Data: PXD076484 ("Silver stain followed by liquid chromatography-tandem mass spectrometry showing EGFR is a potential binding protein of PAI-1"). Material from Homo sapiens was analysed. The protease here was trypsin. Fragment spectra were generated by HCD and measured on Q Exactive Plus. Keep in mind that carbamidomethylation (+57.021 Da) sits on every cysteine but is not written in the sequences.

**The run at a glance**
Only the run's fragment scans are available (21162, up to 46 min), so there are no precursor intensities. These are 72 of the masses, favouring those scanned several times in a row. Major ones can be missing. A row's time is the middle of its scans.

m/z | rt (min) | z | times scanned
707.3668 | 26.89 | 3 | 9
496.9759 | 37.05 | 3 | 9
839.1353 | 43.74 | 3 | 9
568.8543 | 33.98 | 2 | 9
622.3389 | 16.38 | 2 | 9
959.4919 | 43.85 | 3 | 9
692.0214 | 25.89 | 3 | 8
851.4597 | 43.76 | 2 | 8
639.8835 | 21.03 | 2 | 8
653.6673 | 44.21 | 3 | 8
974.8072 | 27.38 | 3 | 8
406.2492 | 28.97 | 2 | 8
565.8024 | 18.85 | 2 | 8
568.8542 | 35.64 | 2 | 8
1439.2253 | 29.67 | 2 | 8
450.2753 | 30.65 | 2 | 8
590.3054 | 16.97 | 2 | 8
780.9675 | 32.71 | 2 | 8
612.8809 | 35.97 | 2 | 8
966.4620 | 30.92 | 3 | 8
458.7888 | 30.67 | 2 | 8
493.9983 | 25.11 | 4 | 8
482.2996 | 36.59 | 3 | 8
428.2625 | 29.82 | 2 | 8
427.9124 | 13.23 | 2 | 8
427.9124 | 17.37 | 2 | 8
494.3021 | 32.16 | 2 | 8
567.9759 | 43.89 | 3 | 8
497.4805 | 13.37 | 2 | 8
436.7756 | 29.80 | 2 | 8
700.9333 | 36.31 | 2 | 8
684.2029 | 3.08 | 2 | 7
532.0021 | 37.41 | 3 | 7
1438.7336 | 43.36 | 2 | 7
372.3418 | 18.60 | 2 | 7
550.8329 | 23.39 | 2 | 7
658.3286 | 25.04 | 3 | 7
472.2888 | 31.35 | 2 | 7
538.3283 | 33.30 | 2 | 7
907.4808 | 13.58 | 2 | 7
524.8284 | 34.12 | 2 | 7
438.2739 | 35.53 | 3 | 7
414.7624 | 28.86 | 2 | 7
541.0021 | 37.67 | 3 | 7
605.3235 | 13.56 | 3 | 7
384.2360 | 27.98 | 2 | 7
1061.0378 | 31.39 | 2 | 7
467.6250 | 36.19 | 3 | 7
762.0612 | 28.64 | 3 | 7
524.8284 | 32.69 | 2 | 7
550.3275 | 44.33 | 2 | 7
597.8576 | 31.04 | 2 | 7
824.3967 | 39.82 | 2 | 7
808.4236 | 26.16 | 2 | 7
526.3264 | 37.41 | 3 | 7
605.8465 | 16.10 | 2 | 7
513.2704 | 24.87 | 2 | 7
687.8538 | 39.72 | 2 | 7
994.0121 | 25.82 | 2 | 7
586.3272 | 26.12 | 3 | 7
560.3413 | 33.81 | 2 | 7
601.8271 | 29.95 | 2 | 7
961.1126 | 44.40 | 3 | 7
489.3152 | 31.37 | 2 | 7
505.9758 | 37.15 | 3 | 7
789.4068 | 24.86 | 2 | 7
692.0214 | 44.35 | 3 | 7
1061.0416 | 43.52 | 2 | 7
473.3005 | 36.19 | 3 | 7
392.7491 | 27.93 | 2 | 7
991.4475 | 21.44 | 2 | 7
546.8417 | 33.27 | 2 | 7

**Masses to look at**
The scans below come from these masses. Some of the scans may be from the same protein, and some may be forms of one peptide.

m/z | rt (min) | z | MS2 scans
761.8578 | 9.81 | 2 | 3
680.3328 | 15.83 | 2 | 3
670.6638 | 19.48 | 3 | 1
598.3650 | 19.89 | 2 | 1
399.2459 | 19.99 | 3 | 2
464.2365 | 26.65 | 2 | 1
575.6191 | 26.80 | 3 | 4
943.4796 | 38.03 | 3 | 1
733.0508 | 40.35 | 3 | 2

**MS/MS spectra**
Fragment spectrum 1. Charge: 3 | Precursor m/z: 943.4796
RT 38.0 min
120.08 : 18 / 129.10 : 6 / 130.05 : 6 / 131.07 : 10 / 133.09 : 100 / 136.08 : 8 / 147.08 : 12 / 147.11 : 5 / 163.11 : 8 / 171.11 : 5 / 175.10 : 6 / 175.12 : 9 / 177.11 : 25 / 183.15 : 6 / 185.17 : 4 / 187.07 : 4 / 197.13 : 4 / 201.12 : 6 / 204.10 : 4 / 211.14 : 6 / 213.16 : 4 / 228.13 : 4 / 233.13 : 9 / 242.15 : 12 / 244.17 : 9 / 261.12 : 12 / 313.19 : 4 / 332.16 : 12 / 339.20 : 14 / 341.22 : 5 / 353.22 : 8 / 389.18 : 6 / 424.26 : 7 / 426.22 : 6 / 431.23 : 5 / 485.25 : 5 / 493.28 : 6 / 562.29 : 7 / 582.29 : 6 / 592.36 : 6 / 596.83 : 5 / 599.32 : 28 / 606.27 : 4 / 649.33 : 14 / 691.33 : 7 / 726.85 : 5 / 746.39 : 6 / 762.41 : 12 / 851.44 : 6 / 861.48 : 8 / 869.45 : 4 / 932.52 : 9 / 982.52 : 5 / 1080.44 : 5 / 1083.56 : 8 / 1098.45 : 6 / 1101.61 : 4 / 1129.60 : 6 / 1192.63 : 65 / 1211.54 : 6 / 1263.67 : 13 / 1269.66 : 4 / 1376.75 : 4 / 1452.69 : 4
Fragment annotation: 175.12 [y1 +R] | 562.29 [y5] | 649.33 [y6 +S] | 762.41 [y7 +L] | 861.48 [y8 +V] | 932.52 [y9 +A] | 1192.63 [y11 +PY] | 596.83 [y11++] | 1263.67 [y12 +A] | 1376.75 [y13 +L] | 228.13 [b2 +NL] | 1098.45 [b10] | 1211.54 [b11 +I] | 606.27 [b11++] | 691.33 [b13++ +LG] | 1452.69 [b14 +A] | 726.85 [b14++] | 1080.44 [b10-H2O] | 242.15 [int(LGA)] | 313.19 [int(GALA)] | 332.16 [int(APY)] | 353.22 [int(ALAP)] | 431.23 [int(PYAV)] | 136.08 [Imm-Y]
Peptide candidates:
1. NLN(+0.98)PHSTMDSILGALAPYAVLSSSNVR	75%
2. N(+0.98)LNPHSTMDSILGALAPYAVLSSSNVR	5%
Protein: RNA-binding protein 10 (RBM10, P98175), if the peptide is right

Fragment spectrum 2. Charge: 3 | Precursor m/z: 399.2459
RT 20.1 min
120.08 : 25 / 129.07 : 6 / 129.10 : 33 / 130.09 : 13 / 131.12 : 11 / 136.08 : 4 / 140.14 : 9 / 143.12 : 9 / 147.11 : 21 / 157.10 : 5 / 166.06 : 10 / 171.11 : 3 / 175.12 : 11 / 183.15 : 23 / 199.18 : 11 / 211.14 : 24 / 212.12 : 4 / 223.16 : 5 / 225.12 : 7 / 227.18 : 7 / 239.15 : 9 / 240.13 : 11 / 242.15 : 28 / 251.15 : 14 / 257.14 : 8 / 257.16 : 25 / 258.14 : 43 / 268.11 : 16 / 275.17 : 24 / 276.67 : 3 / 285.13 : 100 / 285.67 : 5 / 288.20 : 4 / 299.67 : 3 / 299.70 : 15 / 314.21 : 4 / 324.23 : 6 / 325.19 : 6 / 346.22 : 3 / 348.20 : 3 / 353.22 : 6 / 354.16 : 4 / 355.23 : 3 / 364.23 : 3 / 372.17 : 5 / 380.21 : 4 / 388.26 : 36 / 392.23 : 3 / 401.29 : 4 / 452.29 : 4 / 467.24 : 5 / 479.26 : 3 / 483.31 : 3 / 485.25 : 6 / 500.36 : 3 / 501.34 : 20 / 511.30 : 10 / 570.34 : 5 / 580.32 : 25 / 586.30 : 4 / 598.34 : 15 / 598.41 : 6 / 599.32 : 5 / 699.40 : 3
Fragment annotation: 147.11 [y1 +K] | 275.17 [y2 +Q] | 388.26 [y3 +I] | 501.34 [y4 +L] | 299.70 [y5++ +P] | 285.13 [b2 +FH] | 511.30 [b4 +LI] | 598.34 [b5 +S] | 299.67 [b5++] | 348.20 [b6++ +P] | 129.10 [y1-H2O] | 130.09 [y1-NH3] | 257.16 [y2-H2O] | 258.14 [y2-NH3] | 380.21 [b3-H2O] | 580.32 [b5-H2O] | 257.14 [a2] | 483.31 [a4] | 570.34 [a5] | 183.15 [int(PL-CO)] | 199.18 [int(LI-CO)] | 211.14 [int(PL)] | 223.16 [int(HL-CO)] | 227.18 [int(LI)] | 242.15 [int(IQ)] | 251.15 [int(HL)] | 314.21 [int(LIS)] | 324.23 [int(PLI)] | 355.23 [int(LIQ)] | 364.23 [int(HLI)] | 452.29 [int(PLIQ)] | 120.08 [Imm-F]
Peptide candidates:
1. FHLISPLIQK	99%
Protein: Nardilysin (NRDC, O43847)

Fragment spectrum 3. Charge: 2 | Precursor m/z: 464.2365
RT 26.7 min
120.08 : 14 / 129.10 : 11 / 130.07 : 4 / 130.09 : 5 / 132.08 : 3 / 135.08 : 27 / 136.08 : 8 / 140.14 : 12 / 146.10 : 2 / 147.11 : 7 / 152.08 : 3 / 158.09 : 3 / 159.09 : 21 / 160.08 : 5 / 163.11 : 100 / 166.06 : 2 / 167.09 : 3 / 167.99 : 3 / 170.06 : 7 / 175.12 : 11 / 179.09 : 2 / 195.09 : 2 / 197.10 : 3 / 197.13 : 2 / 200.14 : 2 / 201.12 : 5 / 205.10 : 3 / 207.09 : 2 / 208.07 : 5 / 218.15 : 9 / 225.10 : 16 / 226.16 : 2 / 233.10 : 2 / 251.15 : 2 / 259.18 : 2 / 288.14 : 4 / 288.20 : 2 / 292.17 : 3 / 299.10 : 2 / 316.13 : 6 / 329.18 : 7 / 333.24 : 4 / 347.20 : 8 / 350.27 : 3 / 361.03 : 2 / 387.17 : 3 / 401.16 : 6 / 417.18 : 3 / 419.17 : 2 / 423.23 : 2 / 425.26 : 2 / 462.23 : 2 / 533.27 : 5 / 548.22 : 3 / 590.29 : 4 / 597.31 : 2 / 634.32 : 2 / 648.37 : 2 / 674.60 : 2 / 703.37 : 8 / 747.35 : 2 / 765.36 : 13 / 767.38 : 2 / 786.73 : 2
Fragment annotation: 175.12 [y1 +R] | 462.23 [y4 +DAT] | 590.29 [y5 +Q] | 703.37 [y6 +L] | 225.10 [b2 +SH] | 158.09 [y1-NH3] | 207.09 [b2-H2O] | 197.10 [a2]
Peptide candidates:
1. SHLQDATR	90%
Protein: RNA-binding protein 10 (RBM10, P98175)

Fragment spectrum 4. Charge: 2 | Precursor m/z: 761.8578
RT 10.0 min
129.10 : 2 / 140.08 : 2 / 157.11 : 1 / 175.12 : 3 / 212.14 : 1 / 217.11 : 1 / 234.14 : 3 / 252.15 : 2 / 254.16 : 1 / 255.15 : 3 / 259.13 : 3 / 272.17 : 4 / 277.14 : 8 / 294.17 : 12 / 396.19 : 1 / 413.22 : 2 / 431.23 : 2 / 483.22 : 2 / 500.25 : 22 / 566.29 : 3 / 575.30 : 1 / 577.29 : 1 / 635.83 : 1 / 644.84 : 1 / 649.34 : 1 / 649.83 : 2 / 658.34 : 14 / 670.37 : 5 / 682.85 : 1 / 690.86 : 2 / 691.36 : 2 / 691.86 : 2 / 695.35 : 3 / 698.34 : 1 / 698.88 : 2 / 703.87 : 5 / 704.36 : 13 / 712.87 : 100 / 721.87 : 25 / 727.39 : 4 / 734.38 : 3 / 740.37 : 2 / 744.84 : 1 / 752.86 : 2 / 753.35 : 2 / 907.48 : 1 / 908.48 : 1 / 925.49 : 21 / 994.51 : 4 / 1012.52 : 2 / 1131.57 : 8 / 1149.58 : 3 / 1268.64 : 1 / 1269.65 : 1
Fragment annotation: 175.12 [y1 +R] | 272.17 [y2 +P] | 670.37 [y6] | 727.39 [y7 +G] | 925.49 [y9 +PT] | 294.17 [b2 +HR] | 431.23 [b3 +H] | 157.11 [y1-H2O] | 254.16 [y2-H2O] | 255.15 [y2-NH3] | 907.48 [y9-H2O] | 994.51 [y10-H3PO4] | 1131.57 [y11-H3PO4] | 566.29 [y11-H3PO4++] | 277.14 [b2-NH3] | 413.22 [b3-H2O] | 500.25 [b4-H3PO4] | 577.29 [b11-H3PO4++] | 712.87 [precursor-H3PO4++] | 752.86 [precursor-H2O++] | 753.35 [precursor-NH3++] | 908.48 [y9-H2O iso1]
Peptide candidates:
1. HRHS(+79.97)PTGPPGFPR	99%
Protein: RNA-binding protein 10 (RBM10, P98175)

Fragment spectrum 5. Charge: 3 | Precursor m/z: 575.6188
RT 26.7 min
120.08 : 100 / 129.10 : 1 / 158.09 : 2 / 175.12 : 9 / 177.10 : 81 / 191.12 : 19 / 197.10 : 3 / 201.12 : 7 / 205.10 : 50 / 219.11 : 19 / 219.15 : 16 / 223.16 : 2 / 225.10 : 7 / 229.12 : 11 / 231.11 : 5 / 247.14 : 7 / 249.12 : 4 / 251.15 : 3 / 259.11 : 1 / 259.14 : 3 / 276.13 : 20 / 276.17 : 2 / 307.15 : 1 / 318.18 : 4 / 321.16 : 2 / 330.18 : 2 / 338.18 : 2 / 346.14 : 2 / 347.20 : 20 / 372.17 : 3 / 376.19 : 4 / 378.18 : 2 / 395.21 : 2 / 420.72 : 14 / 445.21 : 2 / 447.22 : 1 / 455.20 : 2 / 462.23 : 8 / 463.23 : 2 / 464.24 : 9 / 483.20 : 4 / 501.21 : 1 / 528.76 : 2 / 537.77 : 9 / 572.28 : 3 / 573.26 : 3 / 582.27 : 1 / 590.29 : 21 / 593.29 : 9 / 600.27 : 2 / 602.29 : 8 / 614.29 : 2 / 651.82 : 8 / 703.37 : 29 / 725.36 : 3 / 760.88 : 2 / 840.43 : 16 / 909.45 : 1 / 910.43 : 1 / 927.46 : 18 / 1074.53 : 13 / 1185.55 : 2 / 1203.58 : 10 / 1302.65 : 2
Compared with scan 3, the neutral mass is about 797.38 Da heavier. Shared peaks include scan 3's y1, y4, y5 and y6.
Fragment annotation: 175.12 [y1 +R] | 276.17 [y2 +T] | 347.20 [y3 +A] | 462.23 [y4 +D] | 590.29 [y5 +Q] | 703.37 [y6 +L] | 840.43 [y7 +H] | 420.72 [y7++] | 927.46 [y8 +S] | 464.24 [y8++] | 1074.53 [y9 +F] | 537.77 [y9++] | 1203.58 [y10 +E] | 602.29 [y10++] | 1302.65 [y11 +V] | 651.82 [y11++] | 725.36 [y12++ +F] | 760.88 [y13++ +A] | 205.10 [b2 +GF] | 276.13 [b3 +A] | 158.09 [y1-NH3] | 259.14 [y2-NH3] | 330.18 [y3-NH3] | 445.21 [y4-NH3] | 572.28 [y5-H2O] | 573.26 [y5-NH3] | 909.45 [y8-H2O] | 528.76 [y9-H2O++] | 593.29 [y10-H2O++] | 177.10 [a2] | 191.12 [int(FA-CO)] | 197.10 [int(SH-CO)] | 201.12 [int(VE-CO)] | 219.11 [int(FA)] | 219.15 [int(FV-CO)] | 223.16 [int(HL-CO)] | 225.10 [int(SH)] | 229.12 [int(VE)] | 247.14 [int(FV)] | 251.15 [int(HL)] | 318.18 [int(AFV)] | 338.18 [int(SHL)] | 372.17 [int(FSH)] | 376.19 [int(FVE)] | 447.22 [int(AFVE)] | 120.08 [Imm-F]
Peptide candidates:
1. GFAFVEFSHLQDATR	99%
Protein: RNA-binding protein 10 (RBM10, P98175)

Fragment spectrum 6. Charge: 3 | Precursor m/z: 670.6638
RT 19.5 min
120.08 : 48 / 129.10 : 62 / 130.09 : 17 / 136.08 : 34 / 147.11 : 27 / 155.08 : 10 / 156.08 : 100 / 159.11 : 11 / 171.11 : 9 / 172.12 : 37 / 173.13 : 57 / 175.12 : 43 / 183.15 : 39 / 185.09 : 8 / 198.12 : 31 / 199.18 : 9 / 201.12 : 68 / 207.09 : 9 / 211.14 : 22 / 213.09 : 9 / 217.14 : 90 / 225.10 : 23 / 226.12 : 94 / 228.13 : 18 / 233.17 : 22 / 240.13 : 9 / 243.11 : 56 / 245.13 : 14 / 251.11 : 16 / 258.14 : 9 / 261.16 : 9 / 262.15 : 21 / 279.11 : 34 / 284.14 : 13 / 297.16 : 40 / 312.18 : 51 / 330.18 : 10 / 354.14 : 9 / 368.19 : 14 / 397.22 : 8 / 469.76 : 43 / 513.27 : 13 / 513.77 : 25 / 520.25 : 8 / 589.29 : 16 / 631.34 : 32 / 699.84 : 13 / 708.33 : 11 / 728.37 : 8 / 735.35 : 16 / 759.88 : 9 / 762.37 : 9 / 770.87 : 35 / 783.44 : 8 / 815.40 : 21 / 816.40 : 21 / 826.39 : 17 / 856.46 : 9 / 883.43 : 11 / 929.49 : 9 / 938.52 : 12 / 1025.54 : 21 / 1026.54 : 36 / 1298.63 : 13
Fragment annotation: 156.08 [y1 +H] | 243.11 [y2 +S] | 938.52 [y8] | 469.76 [y8++] | 735.35 [y13++] | 770.87 [y14++ +A] | 883.43 [y16++ +PQ] | 589.29 [y16+++] | 245.13 [b2 +ML] | 699.84 [b13++] | 225.10 [y2-H2O] | 354.14 [y3-NH3] | 762.37 [y14-NH3++] | 826.39 [y15-NH3++] | 217.14 [a2] | 297.16 [int(PQA)] | 368.19 [int(PQAA)]
Peptide candidates:
1. MLPQAATEDDIRGQLQSH	90%
Protein: RNA-binding protein 10 (RBM10, P98175)

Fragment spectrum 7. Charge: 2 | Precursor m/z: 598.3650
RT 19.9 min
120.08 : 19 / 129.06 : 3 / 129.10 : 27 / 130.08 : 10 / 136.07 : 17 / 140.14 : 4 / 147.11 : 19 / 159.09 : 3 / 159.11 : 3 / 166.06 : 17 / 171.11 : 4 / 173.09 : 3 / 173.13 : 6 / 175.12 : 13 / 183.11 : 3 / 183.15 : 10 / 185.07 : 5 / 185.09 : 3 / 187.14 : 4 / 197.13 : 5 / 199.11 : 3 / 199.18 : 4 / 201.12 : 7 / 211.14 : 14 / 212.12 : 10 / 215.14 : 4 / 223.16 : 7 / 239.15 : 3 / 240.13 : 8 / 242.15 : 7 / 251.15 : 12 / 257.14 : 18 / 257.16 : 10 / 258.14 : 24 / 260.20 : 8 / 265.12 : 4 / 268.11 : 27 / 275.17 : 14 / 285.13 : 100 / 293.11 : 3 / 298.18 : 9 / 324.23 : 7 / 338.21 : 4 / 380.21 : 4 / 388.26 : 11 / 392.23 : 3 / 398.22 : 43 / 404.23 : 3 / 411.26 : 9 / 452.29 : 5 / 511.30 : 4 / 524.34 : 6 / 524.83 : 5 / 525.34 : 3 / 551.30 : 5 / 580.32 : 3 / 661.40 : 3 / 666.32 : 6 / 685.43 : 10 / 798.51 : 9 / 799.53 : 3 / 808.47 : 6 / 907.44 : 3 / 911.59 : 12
The same neutral mass as scan 2, at another charge and at about the same time. Recurring here: that scan's b2, b4, y1, y2 and y3.
Fragment annotation: 147.11 [y1 +K] | 275.17 [y2 +Q] | 388.26 [y3 +I] | 685.43 [y6 +SPL] | 798.51 [y7 +I] | 911.59 [y8 +L] | 524.83 [y9++ +H] | 285.13 [b2 +FH] | 398.22 [b3 +L] | 511.30 [b4 +I] | 808.47 [b7 +SPL] | 130.08 [y1-NH3] | 257.16 [y2-H2O] | 258.14 [y2-NH3] | 380.21 [b3-H2O] | 580.32 [b5-H2O] | 257.14 [a2] | 173.13 [int(IS-CO)] | 183.11 [int(IS-H2O)] | 183.15 [int(PL-CO)] | 185.09 [int(SP)] | 201.12 [int(IS)] | 211.14 [int(PL)] | 223.16 [int(HL-CO)] | 242.15 [int(IQ)] | 251.15 [int(HL)] | 298.18 [int(ISP)] | 324.23 [int(PLI)] | 411.26 [int(LISP)] | 452.29 [int(PLIQ)] | 120.08 [Imm-F]
Peptide candidates:
1. FHLISPLIQK	99%
Protein: Nardilysin (NRDC, O43847)

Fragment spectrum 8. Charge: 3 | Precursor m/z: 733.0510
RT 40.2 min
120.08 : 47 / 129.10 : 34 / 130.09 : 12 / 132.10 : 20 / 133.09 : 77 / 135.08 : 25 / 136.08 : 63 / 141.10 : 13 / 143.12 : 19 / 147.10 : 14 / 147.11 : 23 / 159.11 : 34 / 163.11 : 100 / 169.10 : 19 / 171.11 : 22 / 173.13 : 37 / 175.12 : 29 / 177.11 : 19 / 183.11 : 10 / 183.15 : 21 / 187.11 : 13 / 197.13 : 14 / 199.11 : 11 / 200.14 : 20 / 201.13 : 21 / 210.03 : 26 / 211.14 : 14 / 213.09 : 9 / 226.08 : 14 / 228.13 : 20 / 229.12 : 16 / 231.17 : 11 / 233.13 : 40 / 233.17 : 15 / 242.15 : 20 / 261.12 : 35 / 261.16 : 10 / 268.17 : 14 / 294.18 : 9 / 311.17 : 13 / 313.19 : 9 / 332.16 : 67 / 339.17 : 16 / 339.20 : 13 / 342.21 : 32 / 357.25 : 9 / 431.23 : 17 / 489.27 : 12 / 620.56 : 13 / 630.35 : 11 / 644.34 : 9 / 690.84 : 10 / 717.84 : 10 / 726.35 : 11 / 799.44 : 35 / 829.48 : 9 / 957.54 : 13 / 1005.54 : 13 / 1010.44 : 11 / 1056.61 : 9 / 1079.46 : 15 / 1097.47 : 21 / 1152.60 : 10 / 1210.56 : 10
Fragment annotation: 132.10 [y1 +L] | 231.17 [y2 +V] | 228.13 [b2 +NL] | 332.16 [b6++] | 1010.44 [b9 +TMD] | 1097.47 [b10 +S] | 1210.56 [b11 +I] | 690.84 [b13++ +LG] | 726.35 [b14++ +A] | 1079.46 [b10-H2O] | 717.84 [b14-NH3++] | 200.14 [a2] | 242.15 [int(LGA)] | 313.19 [int(GALA)] | 431.23 [int(PYAV)] | 136.08 [Imm-Y]
Peptide candidates:
1. NLNPHSTMDSILGALAPYAVL	90%
Protein: RNA-binding protein 10 (RBM10, P98175)

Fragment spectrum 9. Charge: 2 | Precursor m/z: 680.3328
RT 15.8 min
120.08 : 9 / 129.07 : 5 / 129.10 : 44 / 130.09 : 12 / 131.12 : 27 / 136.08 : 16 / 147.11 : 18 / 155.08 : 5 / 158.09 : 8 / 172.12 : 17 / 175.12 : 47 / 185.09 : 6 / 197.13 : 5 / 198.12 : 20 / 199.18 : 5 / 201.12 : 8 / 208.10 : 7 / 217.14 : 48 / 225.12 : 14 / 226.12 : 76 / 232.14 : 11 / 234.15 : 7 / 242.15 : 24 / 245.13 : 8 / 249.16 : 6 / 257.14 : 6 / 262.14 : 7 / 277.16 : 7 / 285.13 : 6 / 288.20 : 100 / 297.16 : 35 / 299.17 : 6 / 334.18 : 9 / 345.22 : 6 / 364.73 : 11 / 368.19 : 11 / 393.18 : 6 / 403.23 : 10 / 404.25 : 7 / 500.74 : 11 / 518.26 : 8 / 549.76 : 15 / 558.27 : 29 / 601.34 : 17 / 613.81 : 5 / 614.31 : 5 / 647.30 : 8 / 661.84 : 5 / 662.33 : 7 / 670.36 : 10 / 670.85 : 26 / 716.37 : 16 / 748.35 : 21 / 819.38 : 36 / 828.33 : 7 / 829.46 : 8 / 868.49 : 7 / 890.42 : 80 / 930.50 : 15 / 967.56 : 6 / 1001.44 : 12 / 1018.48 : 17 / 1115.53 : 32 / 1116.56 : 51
Relative to scan 6, the neutral mass is about 650.32 Da lighter. Shared peaks include that scan's b2. Shifted by that mass, divided by the ion's charge: that scan's y8 to 288.20 (y2 here), y16++ to 558.27 (y10++ here).
Fragment annotation: 175.12 [y1 +R] | 288.20 [y2 +I] | 403.23 [y3 +D] | 518.26 [y4 +D] | 647.30 [y5 +E] | 748.35 [y6 +T] | 819.38 [y7 +A] | 890.42 [y8 +A] | 1018.48 [y9 +Q] | 1115.53 [y10 +P] | 558.27 [y10++] | 245.13 [b2 +ML] | 158.09 [y1-NH3] | 500.74 [y9-H2O++] | 549.76 [y10-NH3++] | 217.14 [a2] | 198.12 [int(PQ-CO)] | 226.12 [int(PQ)] | 297.16 [int(PQA)] | 368.19 [int(PQAA)]
Peptide candidates:
1. MLPQAATEDDIR	99%
Protein: RNA-binding protein 10 (RBM10, P98175)
Probably co-isolated: LQGETLDQQLGR [z=2] - 232.14 [y2] | 242.15 [b2] | 299.17 [b3] | 345.22 [y3] | 601.34 [y5] | 716.37 [y6] | 930.50 [y8] | 1116.56 [y10]

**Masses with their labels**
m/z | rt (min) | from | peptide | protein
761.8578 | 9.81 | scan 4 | HRHS(+79.97)PTGPPGFPR | RBM10
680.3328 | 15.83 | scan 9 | MLPQAATEDDIR | RBM10
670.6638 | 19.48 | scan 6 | MLPQAATEDDIRGQLQSH | RBM10
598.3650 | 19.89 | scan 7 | FHLISPLIQK | NRDC
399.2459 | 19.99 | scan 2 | FHLISPLIQK | NRDC
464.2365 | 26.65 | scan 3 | SHLQDATR | RBM10
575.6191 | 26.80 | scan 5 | GFAFVEFSHLQDATR | RBM10
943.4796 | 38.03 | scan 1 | NLN(+0.98)PHSTMDSILGALAPYAVLSSSNVR (uncertain) | RBM10, if the peptide is right
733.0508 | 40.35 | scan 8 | NLNPHSTMDSILGALAPYAVL | RBM10

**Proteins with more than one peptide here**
- Scans 3, 4, 5, 6, 8 and 9: 6 peptides of RNA-binding protein 10 (RBM10, P98175). These scans cover residues 86-98, 135-152, 172-186 and 306-326 of its 930 residues. Scan 1 may belong here too.